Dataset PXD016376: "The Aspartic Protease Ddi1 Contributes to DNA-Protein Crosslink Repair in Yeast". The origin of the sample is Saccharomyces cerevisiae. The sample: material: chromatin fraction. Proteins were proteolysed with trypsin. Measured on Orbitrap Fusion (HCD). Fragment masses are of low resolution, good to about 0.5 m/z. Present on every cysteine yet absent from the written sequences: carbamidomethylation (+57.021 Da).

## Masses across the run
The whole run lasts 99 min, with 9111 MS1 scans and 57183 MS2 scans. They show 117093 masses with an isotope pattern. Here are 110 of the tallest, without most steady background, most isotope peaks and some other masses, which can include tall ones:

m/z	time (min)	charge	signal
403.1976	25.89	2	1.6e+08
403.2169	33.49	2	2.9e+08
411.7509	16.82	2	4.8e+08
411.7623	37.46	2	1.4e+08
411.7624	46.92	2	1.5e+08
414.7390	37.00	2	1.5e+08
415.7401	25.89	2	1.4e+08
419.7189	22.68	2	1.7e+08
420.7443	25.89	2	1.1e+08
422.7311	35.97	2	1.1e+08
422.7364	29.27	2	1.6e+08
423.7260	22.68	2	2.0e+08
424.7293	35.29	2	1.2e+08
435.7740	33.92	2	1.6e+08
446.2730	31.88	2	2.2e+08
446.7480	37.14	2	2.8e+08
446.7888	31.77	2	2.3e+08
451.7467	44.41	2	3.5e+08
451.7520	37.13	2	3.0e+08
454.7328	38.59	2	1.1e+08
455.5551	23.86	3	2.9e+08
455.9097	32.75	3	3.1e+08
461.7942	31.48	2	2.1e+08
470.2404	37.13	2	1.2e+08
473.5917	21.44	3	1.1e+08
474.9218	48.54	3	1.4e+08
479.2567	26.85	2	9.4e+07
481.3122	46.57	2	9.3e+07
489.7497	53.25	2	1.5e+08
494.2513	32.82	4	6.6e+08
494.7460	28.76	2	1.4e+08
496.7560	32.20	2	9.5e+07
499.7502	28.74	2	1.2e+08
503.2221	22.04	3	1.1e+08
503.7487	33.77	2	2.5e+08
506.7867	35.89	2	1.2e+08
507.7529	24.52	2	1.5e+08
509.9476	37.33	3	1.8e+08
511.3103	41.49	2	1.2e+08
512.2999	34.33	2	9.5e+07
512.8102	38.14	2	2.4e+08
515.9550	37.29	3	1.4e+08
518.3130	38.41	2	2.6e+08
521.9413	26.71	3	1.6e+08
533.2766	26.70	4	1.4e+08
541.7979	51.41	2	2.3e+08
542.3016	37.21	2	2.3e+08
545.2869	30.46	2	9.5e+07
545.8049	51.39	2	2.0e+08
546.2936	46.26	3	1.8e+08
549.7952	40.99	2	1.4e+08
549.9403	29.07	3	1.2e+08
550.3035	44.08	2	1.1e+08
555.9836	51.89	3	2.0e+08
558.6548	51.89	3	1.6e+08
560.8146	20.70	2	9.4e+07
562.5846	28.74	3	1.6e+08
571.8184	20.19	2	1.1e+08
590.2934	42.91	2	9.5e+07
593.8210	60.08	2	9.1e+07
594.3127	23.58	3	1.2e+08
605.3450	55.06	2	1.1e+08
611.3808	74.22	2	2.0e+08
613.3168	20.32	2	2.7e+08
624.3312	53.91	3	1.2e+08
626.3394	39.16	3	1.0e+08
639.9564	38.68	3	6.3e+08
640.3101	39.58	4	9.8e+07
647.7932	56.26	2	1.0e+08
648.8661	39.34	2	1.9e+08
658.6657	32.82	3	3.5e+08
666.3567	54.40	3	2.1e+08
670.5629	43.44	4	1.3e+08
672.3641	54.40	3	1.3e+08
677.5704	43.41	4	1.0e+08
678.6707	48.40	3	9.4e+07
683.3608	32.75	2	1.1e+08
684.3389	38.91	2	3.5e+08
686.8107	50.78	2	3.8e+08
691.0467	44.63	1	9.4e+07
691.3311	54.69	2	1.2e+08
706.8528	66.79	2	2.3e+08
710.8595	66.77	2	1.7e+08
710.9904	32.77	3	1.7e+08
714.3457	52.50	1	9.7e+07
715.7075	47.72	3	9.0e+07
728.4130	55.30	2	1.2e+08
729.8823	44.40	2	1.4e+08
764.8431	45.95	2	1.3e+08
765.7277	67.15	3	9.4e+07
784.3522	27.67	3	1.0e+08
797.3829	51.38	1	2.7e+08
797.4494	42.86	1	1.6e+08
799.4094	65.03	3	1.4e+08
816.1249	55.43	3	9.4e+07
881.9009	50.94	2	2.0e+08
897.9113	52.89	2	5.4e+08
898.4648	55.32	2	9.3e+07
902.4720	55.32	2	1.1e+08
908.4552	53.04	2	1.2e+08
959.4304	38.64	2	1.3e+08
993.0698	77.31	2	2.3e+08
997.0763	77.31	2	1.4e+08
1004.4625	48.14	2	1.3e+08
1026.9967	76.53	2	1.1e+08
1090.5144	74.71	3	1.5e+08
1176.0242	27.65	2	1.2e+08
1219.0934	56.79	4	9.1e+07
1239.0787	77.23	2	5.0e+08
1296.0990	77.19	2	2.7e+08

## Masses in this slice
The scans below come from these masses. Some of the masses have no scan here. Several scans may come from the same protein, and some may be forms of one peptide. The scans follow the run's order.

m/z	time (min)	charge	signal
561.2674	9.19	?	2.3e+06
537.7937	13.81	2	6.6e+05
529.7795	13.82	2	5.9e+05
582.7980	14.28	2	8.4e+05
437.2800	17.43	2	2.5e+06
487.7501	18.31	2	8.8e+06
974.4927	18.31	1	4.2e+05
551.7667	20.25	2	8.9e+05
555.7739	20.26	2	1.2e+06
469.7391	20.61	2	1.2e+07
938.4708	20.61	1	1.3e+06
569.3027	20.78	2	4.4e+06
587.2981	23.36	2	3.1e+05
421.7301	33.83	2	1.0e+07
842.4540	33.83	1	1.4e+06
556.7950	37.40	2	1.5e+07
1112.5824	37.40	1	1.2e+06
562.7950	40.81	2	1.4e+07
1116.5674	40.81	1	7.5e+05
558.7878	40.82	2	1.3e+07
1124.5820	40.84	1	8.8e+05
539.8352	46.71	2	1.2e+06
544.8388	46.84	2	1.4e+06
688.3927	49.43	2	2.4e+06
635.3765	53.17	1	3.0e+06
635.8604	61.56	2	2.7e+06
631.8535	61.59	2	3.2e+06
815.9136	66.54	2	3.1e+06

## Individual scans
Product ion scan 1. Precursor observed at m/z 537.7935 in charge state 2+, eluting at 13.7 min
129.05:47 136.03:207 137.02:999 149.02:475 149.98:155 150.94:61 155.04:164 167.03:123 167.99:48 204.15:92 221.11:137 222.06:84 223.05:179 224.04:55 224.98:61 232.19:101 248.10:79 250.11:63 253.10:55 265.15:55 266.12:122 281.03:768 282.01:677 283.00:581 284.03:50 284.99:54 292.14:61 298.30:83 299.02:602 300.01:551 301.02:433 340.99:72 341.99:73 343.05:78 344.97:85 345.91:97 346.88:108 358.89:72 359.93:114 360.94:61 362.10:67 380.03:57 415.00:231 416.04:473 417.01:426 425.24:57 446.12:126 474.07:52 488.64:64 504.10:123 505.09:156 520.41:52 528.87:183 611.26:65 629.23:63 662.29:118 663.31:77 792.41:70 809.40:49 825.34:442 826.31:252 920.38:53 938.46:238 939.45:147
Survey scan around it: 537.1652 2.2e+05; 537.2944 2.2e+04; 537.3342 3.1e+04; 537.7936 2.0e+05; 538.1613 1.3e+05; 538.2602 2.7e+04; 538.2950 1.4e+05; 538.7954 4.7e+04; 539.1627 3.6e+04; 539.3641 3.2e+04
Rank 1: K(+8.01)LYSEYQK(+8.01)
P(correct): 99%
Protein: ARS-binding factor 2, mitochondrial (ABF2, Q02486)
Matched peaks: 155.04 -> y1, 446.12 -> y3, 662.29 -> y5, 825.34 -> y6, 938.46 -> y7, 250.11 -> b2, 629.23 -> b5, 792.41 -> b6, 137.02 -> y1-H2O, 265.15 -> y2-H2O, 266.12 -> y2-NH3, 232.19 -> b2-H2O, 611.26 -> b5-H2O, 528.87 -> precursor-H2O^2+, 136.03 -> Y immonium, 826.31 -> y6 M+1, 939.45 -> y7 M+1

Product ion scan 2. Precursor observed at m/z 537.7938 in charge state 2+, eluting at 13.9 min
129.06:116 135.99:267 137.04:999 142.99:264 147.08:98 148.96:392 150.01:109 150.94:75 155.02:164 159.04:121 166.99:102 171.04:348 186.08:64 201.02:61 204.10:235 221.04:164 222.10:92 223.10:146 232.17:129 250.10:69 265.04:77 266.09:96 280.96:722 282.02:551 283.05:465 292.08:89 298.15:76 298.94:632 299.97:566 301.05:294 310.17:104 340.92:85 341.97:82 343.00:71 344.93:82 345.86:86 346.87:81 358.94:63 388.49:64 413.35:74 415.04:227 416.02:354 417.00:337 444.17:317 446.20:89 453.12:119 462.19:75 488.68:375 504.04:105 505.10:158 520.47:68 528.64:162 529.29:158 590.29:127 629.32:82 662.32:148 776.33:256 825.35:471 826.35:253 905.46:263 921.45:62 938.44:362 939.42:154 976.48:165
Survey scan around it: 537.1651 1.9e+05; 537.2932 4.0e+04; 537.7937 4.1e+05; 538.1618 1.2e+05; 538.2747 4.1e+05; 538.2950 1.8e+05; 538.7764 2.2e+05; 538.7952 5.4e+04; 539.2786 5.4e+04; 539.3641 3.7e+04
Same precursor as scan 1 and at about the same time. Recurring here: that scan's b2, b5, y1, y3, y5, y6 and y7.
Rank 1: K(+8.01)LYSEYQK(+8.01)
P(correct): 99%
Protein: ARS-binding factor 2, mitochondrial (ABF2, Q02486)
Matched peaks: 155.02 -> y1, 446.20 -> y3, 662.32 -> y5, 825.35 -> y6, 938.44 -> y7, 250.10 -> b2, 629.32 -> b5, 137.04 -> y1-H2O, 265.04 -> y2-H2O, 266.09 -> y2-NH3, 921.45 -> y7-NH3, 232.17 -> b2-H2O, 528.64 -> precursor-H2O^2+, 135.99 -> Y immonium, 826.35 -> y6 M+1, 939.42 -> y7 M+1

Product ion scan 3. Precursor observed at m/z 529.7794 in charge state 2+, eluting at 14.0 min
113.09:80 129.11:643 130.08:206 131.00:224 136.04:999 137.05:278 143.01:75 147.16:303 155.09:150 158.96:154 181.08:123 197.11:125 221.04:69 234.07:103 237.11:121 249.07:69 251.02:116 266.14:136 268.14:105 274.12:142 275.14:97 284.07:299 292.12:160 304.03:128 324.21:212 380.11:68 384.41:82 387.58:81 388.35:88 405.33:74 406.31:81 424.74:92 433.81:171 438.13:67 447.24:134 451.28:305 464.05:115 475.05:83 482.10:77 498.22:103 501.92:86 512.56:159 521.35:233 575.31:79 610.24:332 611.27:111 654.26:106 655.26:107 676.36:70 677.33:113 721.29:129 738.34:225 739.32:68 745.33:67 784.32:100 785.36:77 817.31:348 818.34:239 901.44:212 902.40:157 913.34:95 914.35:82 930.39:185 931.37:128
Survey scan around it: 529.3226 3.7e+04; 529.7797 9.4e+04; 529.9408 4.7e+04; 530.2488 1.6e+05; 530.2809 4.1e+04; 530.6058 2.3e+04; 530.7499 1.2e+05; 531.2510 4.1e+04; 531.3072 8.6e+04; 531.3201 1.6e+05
Rank 1: KLYSEYQK
P(correct): 99%
Protein: ARS-binding factor 2, mitochondrial (ABF2, Q02486)
Matched peaks: 147.16 -> y1, 438.13 -> y3, 284.07 -> y4^2+, 654.26 -> y5, 817.31 -> y6, 930.39 -> y7, 405.33 -> b3, 784.32 -> b6, 129.11 -> y1-H2O, 913.34 -> y7-NH3, 136.04 -> Y immonium, 931.37 -> y7 M+1

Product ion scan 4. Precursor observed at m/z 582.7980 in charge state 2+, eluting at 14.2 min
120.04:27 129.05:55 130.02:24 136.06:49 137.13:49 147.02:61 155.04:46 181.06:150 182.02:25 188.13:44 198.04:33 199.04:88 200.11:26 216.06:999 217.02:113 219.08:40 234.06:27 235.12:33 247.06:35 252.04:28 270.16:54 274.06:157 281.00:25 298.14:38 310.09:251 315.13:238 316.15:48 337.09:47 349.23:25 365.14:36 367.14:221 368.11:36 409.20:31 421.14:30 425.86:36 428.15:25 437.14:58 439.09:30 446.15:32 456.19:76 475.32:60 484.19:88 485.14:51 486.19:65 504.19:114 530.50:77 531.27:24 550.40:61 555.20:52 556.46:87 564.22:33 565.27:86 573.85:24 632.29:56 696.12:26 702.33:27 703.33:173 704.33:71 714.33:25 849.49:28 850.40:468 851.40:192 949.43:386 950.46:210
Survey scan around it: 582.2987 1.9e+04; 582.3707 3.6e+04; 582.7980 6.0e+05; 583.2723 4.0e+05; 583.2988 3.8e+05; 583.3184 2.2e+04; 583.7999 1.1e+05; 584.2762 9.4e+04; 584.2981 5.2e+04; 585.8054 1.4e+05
Rank 1: SQVFAQHPDK(+8.01)
P(correct): 99%
Protein: ARS-binding factor 2, mitochondrial (ABF2, Q02486)
Matched peaks: 155.04 -> y1, 270.16 -> y2, 367.14 -> y3, 504.19 -> y4, 632.29 -> y5, 703.33 -> y6, 850.40 -> y7, 949.43 -> y8, 216.06 -> b2, 315.13 -> b3, 349.23 -> y3-H2O, 486.19 -> y4-H2O, 198.04 -> b2-H2O, 199.04 -> b2-NH3, 298.14 -> b3-NH3, 188.13 -> a2, 120.04 -> F immonium, 368.11 -> y3 M+1, 704.33 -> y6 M+1, 851.40 -> y7 M+1, 950.46 -> y8 M+1

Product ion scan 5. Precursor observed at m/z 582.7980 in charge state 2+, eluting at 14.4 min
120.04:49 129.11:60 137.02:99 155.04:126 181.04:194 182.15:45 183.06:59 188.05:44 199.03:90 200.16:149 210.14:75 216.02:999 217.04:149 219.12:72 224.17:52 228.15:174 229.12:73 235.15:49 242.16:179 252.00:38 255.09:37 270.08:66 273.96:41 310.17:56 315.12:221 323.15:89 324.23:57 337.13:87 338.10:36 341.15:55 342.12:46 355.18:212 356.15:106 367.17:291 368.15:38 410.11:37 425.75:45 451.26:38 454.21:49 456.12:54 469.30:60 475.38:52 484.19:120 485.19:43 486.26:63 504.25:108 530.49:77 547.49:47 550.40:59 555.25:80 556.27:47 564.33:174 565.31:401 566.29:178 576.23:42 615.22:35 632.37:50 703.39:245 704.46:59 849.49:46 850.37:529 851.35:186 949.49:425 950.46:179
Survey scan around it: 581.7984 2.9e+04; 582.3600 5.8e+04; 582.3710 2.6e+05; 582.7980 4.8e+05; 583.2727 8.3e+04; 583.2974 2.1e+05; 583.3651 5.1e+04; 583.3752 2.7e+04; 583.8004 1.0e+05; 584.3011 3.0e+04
The same precursor as scan 4 and at about the same time. Recurring here: scan 4's y1, y2, y3, y4, y5, y6, y7 and y8.
Rank 1: SQVFAQHPDK(+8.01)
P(correct): 99%
Protein: ARS-binding factor 2, mitochondrial (ABF2, Q02486)
Matched peaks: 155.04 -> y1, 270.08 -> y2, 367.17 -> y3, 504.25 -> y4, 632.37 -> y5, 703.39 -> y6, 850.37 -> y7, 425.75 -> y7^2+, 949.49 -> y8, 475.38 -> y8^2+, 216.02 -> b2, 315.12 -> b3, 137.02 -> y1-H2O, 486.26 -> y4-H2O, 615.22 -> y5-NH3, 199.03 -> b2-NH3, 188.05 -> a2, 120.04 -> F immonium, 368.15 -> y3 M+1, 704.46 -> y6 M+1, 851.35 -> y7 M+1, 950.46 -> y8 M+1

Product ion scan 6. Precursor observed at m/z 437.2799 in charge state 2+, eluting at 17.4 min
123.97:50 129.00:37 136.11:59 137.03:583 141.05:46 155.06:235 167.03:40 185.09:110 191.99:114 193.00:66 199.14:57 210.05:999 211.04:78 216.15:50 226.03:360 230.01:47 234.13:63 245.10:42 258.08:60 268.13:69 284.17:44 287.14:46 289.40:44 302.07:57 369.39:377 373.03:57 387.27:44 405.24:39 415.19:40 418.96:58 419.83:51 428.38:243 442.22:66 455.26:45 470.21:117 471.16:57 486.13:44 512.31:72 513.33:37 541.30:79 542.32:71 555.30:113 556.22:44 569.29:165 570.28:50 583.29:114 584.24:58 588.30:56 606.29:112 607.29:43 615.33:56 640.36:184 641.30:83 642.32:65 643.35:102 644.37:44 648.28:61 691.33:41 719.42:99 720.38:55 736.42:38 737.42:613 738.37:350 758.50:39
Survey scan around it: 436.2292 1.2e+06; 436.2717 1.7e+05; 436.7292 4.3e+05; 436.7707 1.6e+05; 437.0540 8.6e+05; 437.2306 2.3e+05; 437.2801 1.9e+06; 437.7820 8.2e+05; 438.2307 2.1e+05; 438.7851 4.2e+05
Rank 1: K(+8.01)PAGPFIK(+8.01)
P(correct): 99%
Protein: ARS-binding factor 2, mitochondrial (ABF2, Q02486)
Matched peaks: 155.06 -> y1, 268.13 -> y2, 415.19 -> y3, 512.31 -> y4, 569.29 -> y5, 640.36 -> y6, 737.42 -> y7, 369.39 -> y7^2+, 234.13 -> b2, 606.29 -> b6, 719.42 -> b7, 137.03 -> y1-H2O, 216.15 -> b2-H2O, 287.14 -> b3-H2O, 442.22 -> b5-NH3, 588.30 -> b6-H2O, 428.38 -> precursor-H2O^2+, 570.28 -> y5 M+1, 607.29 -> b6 M+1, 641.30 -> y6 M+1, 738.37 -> y7 M+1

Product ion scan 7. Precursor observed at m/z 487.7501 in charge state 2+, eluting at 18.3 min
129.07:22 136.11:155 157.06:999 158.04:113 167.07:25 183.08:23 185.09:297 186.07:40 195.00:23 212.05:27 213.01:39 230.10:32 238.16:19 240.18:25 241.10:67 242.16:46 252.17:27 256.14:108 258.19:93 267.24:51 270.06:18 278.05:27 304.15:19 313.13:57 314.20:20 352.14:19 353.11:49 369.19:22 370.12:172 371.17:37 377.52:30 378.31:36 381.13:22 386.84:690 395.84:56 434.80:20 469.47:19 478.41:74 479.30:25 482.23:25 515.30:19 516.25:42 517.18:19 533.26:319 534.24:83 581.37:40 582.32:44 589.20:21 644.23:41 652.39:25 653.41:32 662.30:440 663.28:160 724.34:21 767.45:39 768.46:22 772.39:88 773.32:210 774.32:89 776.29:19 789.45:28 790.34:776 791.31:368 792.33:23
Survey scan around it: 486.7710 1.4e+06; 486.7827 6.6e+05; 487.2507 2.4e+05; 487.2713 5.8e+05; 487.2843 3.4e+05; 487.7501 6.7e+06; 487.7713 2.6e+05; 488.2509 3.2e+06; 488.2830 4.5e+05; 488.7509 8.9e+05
Rank 1: AIQEYNAR(+10.01)
P(correct): 99%
Protein: ARS-binding factor 2, mitochondrial (ABF2, Q02486)
Matched peaks: 256.14 -> y2, 370.12 -> y3, 533.26 -> y4, 662.30 -> y5, 790.34 -> y6, 313.13 -> b3, 238.16 -> y2-H2O, 352.14 -> y3-H2O, 353.11 -> y3-NH3, 516.25 -> y4-NH3, 644.23 -> y5-H2O, 386.84 -> y6-H2O^2+, 157.06 -> a2, 185.09 -> y1 or b2, 772.39 -> b7-H2O or y6-H2O, 773.32 -> b7-NH3 or y6-NH3, 136.11 -> Y immonium, 371.17 -> y3 M+1, 517.18 -> y4-NH3 M+1, 534.24 -> y4 M+1, 663.28 -> y5 M+1, 791.31 -> y6 M+1

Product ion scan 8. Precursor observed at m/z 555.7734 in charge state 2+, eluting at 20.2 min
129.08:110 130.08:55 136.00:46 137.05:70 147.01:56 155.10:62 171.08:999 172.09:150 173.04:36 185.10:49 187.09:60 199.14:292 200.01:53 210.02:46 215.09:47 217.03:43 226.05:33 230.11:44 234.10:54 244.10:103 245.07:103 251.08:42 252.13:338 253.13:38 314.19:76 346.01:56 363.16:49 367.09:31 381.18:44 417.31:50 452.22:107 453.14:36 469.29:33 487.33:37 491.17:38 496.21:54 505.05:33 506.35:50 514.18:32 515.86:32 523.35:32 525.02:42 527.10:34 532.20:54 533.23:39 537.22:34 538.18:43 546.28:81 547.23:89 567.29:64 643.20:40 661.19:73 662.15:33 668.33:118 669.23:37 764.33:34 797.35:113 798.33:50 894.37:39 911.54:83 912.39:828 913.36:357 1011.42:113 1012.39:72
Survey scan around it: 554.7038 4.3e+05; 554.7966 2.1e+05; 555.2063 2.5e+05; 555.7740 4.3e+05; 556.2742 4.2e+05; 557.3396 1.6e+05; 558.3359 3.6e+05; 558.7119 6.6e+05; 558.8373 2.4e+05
Rank 1: VVDETDAEPK(+8.01)
P(correct): 99%
Protein: 3-hydroxyanthranilate 3,4-dioxygenase (BNA1, P47096)
Matched peaks: 155.10 -> y1, 252.13 -> y2, 381.18 -> y3, 452.22 -> y4, 567.29 -> y5, 668.33 -> y6, 797.35 -> y7, 912.39 -> y8, 1011.42 -> y9, 199.14 -> b2, 314.19 -> b3, 137.05 -> y1-H2O, 363.16 -> y3-H2O, 894.37 -> y8-H2O, 171.08 -> a2, 453.14 -> y4 M+1, 669.23 -> y6 M+1, 798.33 -> y7 M+1, 913.36 -> y8 M+1, 1012.39 -> y9 M+1

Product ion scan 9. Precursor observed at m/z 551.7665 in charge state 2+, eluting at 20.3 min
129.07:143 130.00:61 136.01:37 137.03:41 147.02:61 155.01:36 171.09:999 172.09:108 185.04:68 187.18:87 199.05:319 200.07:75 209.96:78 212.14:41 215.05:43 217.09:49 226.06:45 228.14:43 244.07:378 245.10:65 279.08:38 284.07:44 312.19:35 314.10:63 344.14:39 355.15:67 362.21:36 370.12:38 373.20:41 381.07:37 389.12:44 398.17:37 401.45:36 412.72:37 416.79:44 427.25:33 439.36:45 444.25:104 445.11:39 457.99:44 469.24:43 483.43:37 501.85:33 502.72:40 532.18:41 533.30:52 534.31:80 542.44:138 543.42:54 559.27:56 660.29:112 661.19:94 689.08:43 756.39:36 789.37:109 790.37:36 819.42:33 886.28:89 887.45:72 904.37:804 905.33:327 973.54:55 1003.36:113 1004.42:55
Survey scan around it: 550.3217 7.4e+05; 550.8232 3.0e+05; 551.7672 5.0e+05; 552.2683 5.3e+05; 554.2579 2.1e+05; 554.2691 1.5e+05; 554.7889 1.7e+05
Relative to scan 8, this peptide measures about 8.01 Da lighter. Recurring here: that scan's b2 and b3. Shifted by that mass: scan 8's y1 to 147.02, y2 to 244.07, y3 to 373.20, y4 to 444.25, y5 to 559.27.
Rank 1: VVDETDAEPK
P(correct): 99%
Protein: 3-hydroxyanthranilate 3,4-dioxygenase (BNA1, P47096)
Matched peaks: 147.02 -> y1, 244.07 -> y2, 373.20 -> y3, 444.25 -> y4, 559.27 -> y5, 660.29 -> y6, 789.37 -> y7, 904.37 -> y8, 1003.36 -> y9, 199.05 -> b2, 314.10 -> b3, 129.07 -> y1-H2O, 226.06 -> y2-H2O, 355.15 -> y3-H2O, 427.25 -> y4-NH3, 886.28 -> y8-H2O, 171.09 -> a2, 542.44 -> precursor-H2O^2+, 445.11 -> y4 M+1, 790.37 -> y7 M+1, 905.33 -> y8 M+1, 1004.42 -> y9 M+1

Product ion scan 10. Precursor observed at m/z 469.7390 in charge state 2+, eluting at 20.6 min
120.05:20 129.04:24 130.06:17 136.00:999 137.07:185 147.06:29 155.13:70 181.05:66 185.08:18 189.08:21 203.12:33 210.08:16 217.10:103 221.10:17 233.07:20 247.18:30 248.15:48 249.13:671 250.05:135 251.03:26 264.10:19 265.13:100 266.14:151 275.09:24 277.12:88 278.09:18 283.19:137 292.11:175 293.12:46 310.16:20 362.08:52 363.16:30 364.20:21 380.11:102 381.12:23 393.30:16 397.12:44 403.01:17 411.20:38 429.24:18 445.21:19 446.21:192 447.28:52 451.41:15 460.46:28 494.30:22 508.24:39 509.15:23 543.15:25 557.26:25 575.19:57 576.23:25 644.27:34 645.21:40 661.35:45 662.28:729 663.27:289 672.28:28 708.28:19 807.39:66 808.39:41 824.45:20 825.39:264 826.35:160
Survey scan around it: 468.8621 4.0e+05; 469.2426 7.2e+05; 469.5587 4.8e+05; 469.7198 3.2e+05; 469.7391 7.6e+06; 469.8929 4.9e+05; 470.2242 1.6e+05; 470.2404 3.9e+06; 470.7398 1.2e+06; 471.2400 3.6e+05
Against scan 1, the neutral mass is about 136.11 Da lighter. Shared peaks include scan 1's y1, y3, y5 and y6.
Rank 1: LYSEYQK(+8.01)
P(correct): 99%
Protein: ARS-binding factor 2, mitochondrial (ABF2, Q02486)
Matched peaks: 155.13 -> y1, 283.19 -> y2, 446.21 -> y3, 575.19 -> y4, 662.28 -> y5, 825.39 -> y6, 277.12 -> b2, 364.20 -> b3, 265.13 -> y2-H2O, 266.14 -> y2-NH3, 557.26 -> y4-H2O, 644.27 -> y5-H2O, 645.21 -> y5-NH3, 807.39 -> y6-H2O, 249.13 -> a2, 136.00 -> Y immonium, 447.28 -> y3 M+1, 576.23 -> y4 M+1, 663.27 -> y5 M+1, 826.35 -> y6 M+1

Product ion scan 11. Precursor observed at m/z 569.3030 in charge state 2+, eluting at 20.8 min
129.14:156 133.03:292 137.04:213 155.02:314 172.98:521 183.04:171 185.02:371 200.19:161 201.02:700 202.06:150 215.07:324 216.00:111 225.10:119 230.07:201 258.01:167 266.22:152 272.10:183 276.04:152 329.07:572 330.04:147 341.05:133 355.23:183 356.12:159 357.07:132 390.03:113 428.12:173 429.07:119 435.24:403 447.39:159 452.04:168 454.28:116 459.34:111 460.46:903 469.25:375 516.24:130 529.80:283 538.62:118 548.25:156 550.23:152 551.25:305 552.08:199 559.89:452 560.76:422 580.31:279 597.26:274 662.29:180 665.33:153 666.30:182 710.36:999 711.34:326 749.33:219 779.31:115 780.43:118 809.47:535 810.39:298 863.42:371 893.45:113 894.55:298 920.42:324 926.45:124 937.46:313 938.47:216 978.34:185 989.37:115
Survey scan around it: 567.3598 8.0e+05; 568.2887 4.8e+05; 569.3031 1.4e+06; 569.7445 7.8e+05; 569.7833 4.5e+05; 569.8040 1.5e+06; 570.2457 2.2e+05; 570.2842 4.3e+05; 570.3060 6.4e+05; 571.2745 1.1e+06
Rank 1: AEQVLQNAEK(+8.01)
P(correct): 99%
Protein: Fimbrin (SAC6, P32599)
Matched peaks: 155.02 -> y1, 355.23 -> y3, 469.25 -> y4, 597.26 -> y5, 710.36 -> y6, 809.47 -> y7, 937.46 -> y8, 201.02 -> b2, 329.07 -> b3, 428.12 -> b4, 137.04 -> y1-H2O, 183.04 -> b2-H2O, 172.98 -> a2, 711.34 -> y6 M+1, 810.39 -> y7 M+1, 938.47 -> y8 M+1

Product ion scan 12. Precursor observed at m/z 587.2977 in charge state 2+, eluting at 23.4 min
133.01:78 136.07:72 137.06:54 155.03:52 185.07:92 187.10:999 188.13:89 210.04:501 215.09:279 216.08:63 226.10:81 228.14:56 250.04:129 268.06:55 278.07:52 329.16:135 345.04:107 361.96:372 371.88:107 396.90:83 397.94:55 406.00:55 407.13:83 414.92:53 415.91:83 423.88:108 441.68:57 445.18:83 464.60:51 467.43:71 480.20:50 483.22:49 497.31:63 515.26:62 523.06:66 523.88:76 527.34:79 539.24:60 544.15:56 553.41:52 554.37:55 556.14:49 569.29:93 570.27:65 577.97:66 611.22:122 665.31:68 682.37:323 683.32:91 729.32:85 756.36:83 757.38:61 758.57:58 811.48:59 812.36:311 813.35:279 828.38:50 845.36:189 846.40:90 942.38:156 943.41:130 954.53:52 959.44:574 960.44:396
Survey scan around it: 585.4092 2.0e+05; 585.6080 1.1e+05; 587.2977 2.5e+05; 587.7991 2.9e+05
Rank 1: TLNYAR(+10.01)PQSN
P(correct): 99%
Protein: 3-hydroxyanthranilate 3,4-dioxygenase (BNA1, P47096)
Matched peaks: 133.01 -> y1, 445.18 -> y4, 611.22 -> y5, 682.37 -> y6, 845.36 -> y7, 959.44 -> y8, 480.20 -> y8^2+, 215.09 -> b2, 329.16 -> b3, 729.32 -> b6, 954.53 -> b8, 665.31 -> y6-NH3, 828.38 -> y7-NH3, 942.38 -> y8-NH3, 187.10 -> a2, 136.07 -> Y immonium, 683.32 -> y6 M+1, 846.40 -> y7 M+1, 960.44 -> y8 M+1

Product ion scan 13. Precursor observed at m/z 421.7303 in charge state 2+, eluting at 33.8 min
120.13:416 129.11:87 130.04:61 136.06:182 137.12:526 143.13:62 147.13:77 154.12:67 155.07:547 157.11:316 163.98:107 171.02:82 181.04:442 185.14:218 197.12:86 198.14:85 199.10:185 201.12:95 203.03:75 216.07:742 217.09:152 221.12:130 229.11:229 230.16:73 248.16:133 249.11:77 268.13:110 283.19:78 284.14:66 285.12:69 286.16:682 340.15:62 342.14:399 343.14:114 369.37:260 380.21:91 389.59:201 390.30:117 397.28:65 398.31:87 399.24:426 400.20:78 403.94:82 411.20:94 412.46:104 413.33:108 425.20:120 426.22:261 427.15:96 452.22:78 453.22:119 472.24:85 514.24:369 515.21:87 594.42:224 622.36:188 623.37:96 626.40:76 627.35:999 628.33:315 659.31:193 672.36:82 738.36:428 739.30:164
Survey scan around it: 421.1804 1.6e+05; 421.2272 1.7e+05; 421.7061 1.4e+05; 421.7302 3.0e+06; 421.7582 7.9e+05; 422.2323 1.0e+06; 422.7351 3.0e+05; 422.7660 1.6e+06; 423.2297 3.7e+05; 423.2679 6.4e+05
Rank 1: SQLDLMK(+8.01)
P(correct): 99%
Protein: ARS-binding factor 2, mitochondrial (ABF2, Q02486)
Matched peaks: 155.07 -> y1, 286.16 -> y2, 399.24 -> y3, 514.24 -> y4, 627.35 -> y5, 216.07 -> b2, 137.12 -> y1-H2O, 268.13 -> y2-H2O, 199.10 -> b2-NH3, 426.22 -> b4-H2O, 400.20 -> y3 M+1, 515.21 -> y4 M+1, 628.33 -> y5 M+1

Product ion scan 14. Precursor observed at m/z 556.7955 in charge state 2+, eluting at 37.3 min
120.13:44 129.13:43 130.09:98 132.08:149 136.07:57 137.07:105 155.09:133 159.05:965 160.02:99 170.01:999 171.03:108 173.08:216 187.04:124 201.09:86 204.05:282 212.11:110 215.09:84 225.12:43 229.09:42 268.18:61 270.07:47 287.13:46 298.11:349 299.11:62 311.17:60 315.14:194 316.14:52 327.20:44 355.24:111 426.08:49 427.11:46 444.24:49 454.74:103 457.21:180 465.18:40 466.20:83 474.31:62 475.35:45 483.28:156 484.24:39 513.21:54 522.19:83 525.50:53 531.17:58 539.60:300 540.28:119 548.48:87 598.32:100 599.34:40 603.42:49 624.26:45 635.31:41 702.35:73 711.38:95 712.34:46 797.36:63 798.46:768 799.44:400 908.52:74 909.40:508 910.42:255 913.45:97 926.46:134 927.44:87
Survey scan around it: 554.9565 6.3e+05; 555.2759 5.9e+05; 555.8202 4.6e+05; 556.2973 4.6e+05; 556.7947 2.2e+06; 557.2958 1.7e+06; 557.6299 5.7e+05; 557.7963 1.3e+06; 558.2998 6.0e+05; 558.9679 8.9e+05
Rank 1: WQSLDQSIK(+8.01)
P(correct): 99%
Protein: ARS-binding factor 2, mitochondrial (ABF2, Q02486)
Matched peaks: 155.09 -> y1, 268.18 -> y2, 355.24 -> y3, 483.28 -> y4, 598.32 -> y5, 711.38 -> y6, 798.46 -> y7, 926.46 -> y8, 315.14 -> b2, 137.07 -> y1-H2O, 908.52 -> y8-H2O, 298.11 -> b2-NH3, 287.13 -> a2, 484.24 -> y4 M+1, 599.34 -> y5 M+1, 712.34 -> y6 M+1, 799.44 -> y7 M+1, 927.44 -> y8 M+1

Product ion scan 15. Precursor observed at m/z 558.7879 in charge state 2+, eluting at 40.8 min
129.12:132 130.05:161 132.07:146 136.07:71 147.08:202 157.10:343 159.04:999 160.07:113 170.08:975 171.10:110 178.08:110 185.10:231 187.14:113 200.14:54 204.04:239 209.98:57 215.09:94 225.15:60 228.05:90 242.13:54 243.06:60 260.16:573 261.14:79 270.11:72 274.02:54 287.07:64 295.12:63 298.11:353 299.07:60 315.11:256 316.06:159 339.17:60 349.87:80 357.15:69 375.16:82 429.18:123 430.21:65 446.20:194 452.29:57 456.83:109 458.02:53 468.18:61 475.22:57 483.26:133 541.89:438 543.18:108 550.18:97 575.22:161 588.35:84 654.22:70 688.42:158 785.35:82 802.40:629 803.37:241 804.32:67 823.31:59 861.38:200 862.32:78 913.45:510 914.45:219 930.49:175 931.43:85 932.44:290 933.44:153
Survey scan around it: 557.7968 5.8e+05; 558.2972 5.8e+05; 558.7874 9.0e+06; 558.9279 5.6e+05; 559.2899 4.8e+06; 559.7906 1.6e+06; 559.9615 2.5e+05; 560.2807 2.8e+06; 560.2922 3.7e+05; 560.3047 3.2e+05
Rank 1: WQNLEADIK
P(correct): 99%
Protein: ARS-binding factor 2, mitochondrial (ABF2, Q02486)
Matched peaks: 147.08 -> y1, 260.16 -> y2, 375.16 -> y3, 446.20 -> y4, 575.22 -> y5, 688.42 -> y6, 802.40 -> y7, 930.49 -> y8, 315.11 -> b2, 429.18 -> b3, 129.12 -> y1-H2O, 130.05 -> y1-NH3, 242.13 -> y2-H2O, 243.06 -> y2-NH3, 357.15 -> y3-H2O, 785.35 -> y7-NH3, 913.45 -> y8-NH3, 298.11 -> b2-NH3, 654.22 -> b5-NH3, 287.07 -> a2, 803.37 -> y7 M+1, 914.45 -> y8-NH3 M+1, 931.43 -> y8 M+1

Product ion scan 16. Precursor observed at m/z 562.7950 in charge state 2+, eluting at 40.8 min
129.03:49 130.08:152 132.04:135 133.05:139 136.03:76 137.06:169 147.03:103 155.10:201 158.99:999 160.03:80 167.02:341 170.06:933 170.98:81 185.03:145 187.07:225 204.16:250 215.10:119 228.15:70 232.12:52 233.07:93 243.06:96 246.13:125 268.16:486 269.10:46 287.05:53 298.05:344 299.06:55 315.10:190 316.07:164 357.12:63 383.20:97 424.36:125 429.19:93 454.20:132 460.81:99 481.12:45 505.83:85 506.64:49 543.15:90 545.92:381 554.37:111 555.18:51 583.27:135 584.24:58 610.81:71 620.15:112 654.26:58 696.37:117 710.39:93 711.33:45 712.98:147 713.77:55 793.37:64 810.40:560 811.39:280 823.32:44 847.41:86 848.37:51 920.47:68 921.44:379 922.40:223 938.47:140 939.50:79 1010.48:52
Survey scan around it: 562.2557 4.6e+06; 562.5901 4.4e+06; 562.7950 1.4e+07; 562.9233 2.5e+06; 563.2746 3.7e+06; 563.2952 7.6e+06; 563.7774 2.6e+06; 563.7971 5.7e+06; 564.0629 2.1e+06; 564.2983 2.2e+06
Compared with scan 15, the neutral mass is about 8.01 Da heavier. Shared peaks include scan 15's b2 and b3. Moved by the same mass: that scan's y1 to 155.10, y2 to 268.16, y3 to 383.20, y4 to 454.20, y5 to 583.27.
Rank 1: WQNLEADIK(+8.01)
P(correct): 99%
Protein: ARS-binding factor 2, mitochondrial (ABF2, Q02486)
Matched peaks: 155.10 -> y1, 268.16 -> y2, 383.20 -> y3, 454.20 -> y4, 583.27 -> y5, 696.37 -> y6, 810.40 -> y7, 938.47 -> y8, 315.10 -> b2, 429.19 -> b3, 137.06 -> y1-H2O, 793.37 -> y7-NH3, 920.47 -> y8-H2O, 921.44 -> y8-NH3, 298.05 -> b2-NH3, 654.26 -> b5-NH3, 287.05 -> a2, 584.24 -> y5 M+1, 811.39 -> y7 M+1, 922.40 -> y8-NH3 M+1, 939.50 -> y8 M+1

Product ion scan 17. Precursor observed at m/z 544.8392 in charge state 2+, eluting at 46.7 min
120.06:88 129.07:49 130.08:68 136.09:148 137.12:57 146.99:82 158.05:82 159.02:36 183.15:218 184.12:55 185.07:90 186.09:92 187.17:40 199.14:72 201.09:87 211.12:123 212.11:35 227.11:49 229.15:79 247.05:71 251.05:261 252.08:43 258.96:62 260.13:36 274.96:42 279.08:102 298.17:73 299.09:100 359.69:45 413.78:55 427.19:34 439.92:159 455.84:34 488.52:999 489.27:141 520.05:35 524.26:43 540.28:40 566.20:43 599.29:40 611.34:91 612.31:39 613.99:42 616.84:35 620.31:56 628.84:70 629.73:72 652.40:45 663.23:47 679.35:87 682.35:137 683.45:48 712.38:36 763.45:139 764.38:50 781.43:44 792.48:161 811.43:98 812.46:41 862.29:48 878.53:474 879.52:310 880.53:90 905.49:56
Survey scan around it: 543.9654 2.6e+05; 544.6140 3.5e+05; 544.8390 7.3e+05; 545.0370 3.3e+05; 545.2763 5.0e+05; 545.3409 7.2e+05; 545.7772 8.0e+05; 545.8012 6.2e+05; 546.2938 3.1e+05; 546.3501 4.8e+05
Rank 1: LPPEQILLR(+10.01)
P(correct): 99%
Protein: Fimbrin (SAC6, P32599)
Matched peaks: 185.07 -> y1, 298.17 -> y2, 524.26 -> y4, 652.40 -> y5, 781.43 -> y6, 878.53 -> y7, 439.92 -> y7^2+, 488.52 -> y8^2+, 211.12 -> b2, 183.15 -> a2, 763.45 -> y6-H2O or a7, 879.52 -> y7 M+1

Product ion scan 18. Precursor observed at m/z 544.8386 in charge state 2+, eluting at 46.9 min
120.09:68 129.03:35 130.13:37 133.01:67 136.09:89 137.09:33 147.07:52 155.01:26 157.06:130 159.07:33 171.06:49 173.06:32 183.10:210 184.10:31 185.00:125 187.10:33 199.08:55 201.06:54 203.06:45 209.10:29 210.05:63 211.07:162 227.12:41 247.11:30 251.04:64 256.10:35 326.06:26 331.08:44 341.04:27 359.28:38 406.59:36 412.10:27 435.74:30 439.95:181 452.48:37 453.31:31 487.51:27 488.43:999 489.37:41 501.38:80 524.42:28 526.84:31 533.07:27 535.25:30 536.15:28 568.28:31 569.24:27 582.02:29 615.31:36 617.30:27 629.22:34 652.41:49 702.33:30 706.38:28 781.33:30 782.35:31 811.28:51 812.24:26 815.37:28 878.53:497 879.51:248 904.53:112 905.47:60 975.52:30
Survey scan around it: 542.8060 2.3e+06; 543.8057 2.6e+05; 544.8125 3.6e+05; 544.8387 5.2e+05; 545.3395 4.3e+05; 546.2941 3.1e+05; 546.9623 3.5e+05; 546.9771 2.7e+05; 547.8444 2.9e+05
The same precursor as scan 17 and at about the same time. Recurring here: scan 17's b2, y1, y4, y5, y7, y7^2+ and y8^2+.
Rank 1: LPPEQILLR(+10.01)
P(correct): 99%
Protein: Fimbrin (SAC6, P32599)
Matched peaks: 185.00 -> y1, 524.42 -> y4, 652.41 -> y5, 878.53 -> y7, 439.95 -> y7^2+, 975.52 -> y8, 488.43 -> y8^2+, 211.07 -> b2, 904.53 -> b8, 183.10 -> a2, 879.51 -> y7 M+1, 905.47 -> b8 M+1

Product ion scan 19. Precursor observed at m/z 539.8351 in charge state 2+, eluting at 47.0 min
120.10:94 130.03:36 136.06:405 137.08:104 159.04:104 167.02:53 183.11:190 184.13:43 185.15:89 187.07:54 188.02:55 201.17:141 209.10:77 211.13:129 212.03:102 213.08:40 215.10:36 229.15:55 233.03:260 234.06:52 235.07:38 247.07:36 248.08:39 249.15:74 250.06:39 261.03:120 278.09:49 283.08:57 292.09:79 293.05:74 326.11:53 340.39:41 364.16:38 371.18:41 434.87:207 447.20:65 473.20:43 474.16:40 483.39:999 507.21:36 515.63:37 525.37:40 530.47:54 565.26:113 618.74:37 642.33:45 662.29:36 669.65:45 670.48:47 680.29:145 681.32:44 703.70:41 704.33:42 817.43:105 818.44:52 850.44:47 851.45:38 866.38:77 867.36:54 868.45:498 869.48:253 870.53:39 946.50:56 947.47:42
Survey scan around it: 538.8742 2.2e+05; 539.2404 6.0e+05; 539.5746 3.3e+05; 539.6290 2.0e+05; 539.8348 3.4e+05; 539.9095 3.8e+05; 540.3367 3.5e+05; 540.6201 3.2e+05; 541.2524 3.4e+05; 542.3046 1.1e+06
Relative to scan 18, the neutral mass is about 10.01 Da lighter. Shared peaks include scan 18's b2. Moved by the same mass, divided by the ion's charge: scan 18's y5 to 642.33, y7 to 868.45, y7^2+ to 434.87, y8^2+ to 483.39.
Rank 1: LPPEQILLR
P(correct): 90%
Protein: Fimbrin (SAC6, P32599)
Matched peaks: 642.33 -> y5, 868.45 -> y7, 434.87 -> y7^2+, 483.39 -> y8^2+, 211.13 -> b2, 565.26 -> b5, 850.44 -> y7-H2O, 183.11 -> a2, 869.48 -> y7 M+1

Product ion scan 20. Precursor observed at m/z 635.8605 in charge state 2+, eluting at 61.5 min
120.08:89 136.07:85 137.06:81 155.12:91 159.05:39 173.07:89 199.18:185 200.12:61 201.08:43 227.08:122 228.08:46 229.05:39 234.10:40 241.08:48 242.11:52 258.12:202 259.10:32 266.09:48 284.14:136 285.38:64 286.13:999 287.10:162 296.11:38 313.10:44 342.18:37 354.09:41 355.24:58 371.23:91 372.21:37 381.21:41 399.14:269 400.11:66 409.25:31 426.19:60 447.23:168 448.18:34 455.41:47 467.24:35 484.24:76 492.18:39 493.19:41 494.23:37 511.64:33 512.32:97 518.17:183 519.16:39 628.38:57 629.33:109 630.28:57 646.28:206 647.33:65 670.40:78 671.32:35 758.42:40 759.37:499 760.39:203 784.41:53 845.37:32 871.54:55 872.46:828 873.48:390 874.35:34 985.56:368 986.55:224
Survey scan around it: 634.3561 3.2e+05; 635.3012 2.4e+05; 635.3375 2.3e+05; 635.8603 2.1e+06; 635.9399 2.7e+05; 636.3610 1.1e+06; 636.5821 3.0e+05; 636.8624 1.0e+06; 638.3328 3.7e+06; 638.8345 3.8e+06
Rank 1: DGLILLQAYEK(+8.01)
P(correct): 99%
Protein: Fimbrin (SAC6, P32599)
Matched peaks: 155.12 -> y1, 284.14 -> y2, 447.23 -> y3, 518.17 -> y4, 646.28 -> y5, 759.37 -> y6, 872.46 -> y7, 985.56 -> y8, 173.07 -> b2, 286.13 -> b3, 399.14 -> b4, 512.32 -> b5, 266.09 -> y2-H2O, 628.38 -> y5-H2O, 629.33 -> y5-NH3, 381.21 -> b4-H2O, 258.12 -> a3, 371.23 -> a4, 136.07 -> Y immonium, 400.11 -> b4 M+1, 448.18 -> y3 M+1, 519.16 -> y4 M+1, 630.28 -> y5-NH3 M+1, 647.33 -> y5 M+1, 760.39 -> y6 M+1, 873.48 -> y7 M+1, 986.55 -> y8 M+1

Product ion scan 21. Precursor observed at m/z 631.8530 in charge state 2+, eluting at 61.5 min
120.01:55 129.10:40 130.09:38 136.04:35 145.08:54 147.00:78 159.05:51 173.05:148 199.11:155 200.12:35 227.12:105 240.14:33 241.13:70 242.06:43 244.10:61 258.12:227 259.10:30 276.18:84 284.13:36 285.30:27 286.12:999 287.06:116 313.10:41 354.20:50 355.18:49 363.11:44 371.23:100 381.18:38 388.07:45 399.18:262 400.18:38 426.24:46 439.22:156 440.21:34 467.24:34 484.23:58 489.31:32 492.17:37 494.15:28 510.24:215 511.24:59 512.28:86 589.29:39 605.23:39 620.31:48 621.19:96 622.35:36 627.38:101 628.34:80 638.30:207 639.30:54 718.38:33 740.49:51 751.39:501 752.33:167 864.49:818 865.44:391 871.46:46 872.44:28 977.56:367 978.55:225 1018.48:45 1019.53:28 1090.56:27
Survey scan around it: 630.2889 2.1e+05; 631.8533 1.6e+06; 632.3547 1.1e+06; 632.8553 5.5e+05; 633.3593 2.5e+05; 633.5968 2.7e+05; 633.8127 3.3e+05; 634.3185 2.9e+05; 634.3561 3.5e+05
Compared with scan 20, this peptide measures about 8.02 Da lighter. Shared peaks include scan 20's b2, b3, b4 and b5. Moved by the same mass: that scan's y1 to 147.00, y2 to 276.18, y3 to 439.22, y4 to 510.24, y5 to 638.30.
Rank 1: DGLILLQAYEK
P(correct): 99%
Protein: Fimbrin (SAC6, P32599)
Matched peaks: 147.00 -> y1, 276.18 -> y2, 439.22 -> y3, 510.24 -> y4, 638.30 -> y5, 751.39 -> y6, 864.49 -> y7, 977.56 -> y8, 489.31 -> y8^2+, 1090.56 -> y9, 173.05 -> b2, 286.12 -> b3, 399.18 -> b4, 512.28 -> b5, 129.10 -> y1-H2O, 492.17 -> y4-H2O, 620.31 -> y5-H2O, 621.19 -> y5-NH3, 381.18 -> b4-H2O, 145.08 -> a2, 371.23 -> a4, 258.12 -> a3 or y2-H2O, 136.04 -> Y immonium, 400.18 -> b4 M+1, 440.21 -> y3 M+1, 511.24 -> y4 M+1, 622.35 -> y5-NH3 M+1, 639.30 -> y5 M+1, 752.33 -> y6 M+1, 865.44 -> y7 M+1, 978.55 -> y8 M+1

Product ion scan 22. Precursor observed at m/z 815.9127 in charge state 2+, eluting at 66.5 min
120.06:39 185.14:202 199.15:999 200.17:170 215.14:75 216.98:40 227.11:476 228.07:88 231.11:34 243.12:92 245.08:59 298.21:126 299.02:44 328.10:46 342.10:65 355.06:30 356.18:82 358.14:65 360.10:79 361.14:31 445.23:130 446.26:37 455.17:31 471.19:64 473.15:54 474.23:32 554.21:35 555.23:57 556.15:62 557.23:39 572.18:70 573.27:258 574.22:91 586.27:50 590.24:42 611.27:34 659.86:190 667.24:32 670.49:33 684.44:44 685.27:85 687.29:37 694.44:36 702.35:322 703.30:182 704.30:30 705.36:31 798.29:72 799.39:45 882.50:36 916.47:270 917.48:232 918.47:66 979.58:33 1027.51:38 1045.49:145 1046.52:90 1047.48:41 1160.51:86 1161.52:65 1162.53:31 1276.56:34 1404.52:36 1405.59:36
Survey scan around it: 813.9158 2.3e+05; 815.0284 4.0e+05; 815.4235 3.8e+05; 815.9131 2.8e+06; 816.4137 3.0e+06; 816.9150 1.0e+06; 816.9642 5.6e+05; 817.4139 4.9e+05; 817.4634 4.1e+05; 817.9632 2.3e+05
Rank 1: LLEDDETLEQFLR(+10.01)
P(correct): 99%
Protein: Fimbrin (SAC6, P32599)
Matched peaks: 185.14 -> y1, 298.21 -> y2, 445.23 -> y3, 573.27 -> y4, 702.35 -> y5, 916.47 -> y7, 1045.49 -> y8, 1160.51 -> y9, 1404.52 -> y11, 227.11 -> b2, 356.18 -> b3, 471.19 -> b4, 586.27 -> b5, 555.23 -> y4-H2O, 685.27 -> y5-NH3, 1027.51 -> y8-H2O, 798.29 -> b7-H2O, 199.15 -> a2, 328.10 -> a3, 687.29 -> a6, 120.06 -> F immonium, 446.26 -> y3 M+1, 574.22 -> y4 M+1, 703.30 -> y5 M+1, 799.39 -> b7-H2O M+1, 1046.52 -> y8 M+1, 1161.52 -> y9 M+1, 1405.59 -> y11 M+1

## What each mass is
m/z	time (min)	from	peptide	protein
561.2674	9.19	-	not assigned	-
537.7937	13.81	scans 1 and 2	K(+8.01)LYSEYQK(+8.01)	ABF2
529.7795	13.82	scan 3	KLYSEYQK	ABF2
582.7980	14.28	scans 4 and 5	SQVFAQHPDK(+8.01)	ABF2
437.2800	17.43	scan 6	K(+8.01)PAGPFIK(+8.01)	ABF2
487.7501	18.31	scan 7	AIQEYNAR(+10.01)	ABF2
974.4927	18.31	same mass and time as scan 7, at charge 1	AIQEYNAR(+10.01)	ABF2
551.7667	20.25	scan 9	VVDETDAEPK	BNA1
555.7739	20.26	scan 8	VVDETDAEPK(+8.01)	BNA1
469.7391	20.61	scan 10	LYSEYQK(+8.01)	ABF2
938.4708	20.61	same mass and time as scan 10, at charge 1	LYSEYQK(+8.01)	ABF2
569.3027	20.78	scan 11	AEQVLQNAEK(+8.01)	SAC6
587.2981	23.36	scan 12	TLNYAR(+10.01)PQSN	BNA1
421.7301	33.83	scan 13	SQLDLMK(+8.01)	ABF2
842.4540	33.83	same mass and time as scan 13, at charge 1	SQLDLMK(+8.01)	ABF2
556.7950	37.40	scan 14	WQSLDQSIK(+8.01)	ABF2
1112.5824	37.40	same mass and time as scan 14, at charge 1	WQSLDQSIK(+8.01)	ABF2
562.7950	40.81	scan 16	WQNLEADIK(+8.01)	ABF2
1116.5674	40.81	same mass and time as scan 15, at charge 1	WQNLEADIK	ABF2
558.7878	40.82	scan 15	WQNLEADIK	ABF2
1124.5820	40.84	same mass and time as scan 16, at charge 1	WQNLEADIK(+8.01)	ABF2
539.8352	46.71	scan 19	LPPEQILLR	SAC6
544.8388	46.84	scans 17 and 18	LPPEQILLR(+10.01)	SAC6
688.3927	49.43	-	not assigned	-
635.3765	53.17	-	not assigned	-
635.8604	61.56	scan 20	DGLILLQAYEK(+8.01)	SAC6
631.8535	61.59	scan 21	DGLILLQAYEK	SAC6
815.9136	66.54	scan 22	LLEDDETLEQFLR(+10.01)	SAC6

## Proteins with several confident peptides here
- Scans 1, 2, 3, 4, 5, 6, 7, 10, 13, 14, 15 and 16: 8 peptides of ARS-binding factor 2, mitochondrial (ABF2, Q02486). These scans cover residues 81-89, 98-105, 118-125, 132-148, 154-162 and 172-179 of its 183 residues.
- Scans 8, 9 and 12: 2 peptides of 3-hydroxyanthranilate 3,4-dioxygenase (BNA1, P47096). These scans cover residues 68-77 and 168-177 of its 177 residues.
- Scans 11, 17, 18, 19, 20, 21 and 22: 4 peptides of Fimbrin (SAC6, P32599). These scans cover residues 274-295, 349-358 and 439-449 of its 642 residues.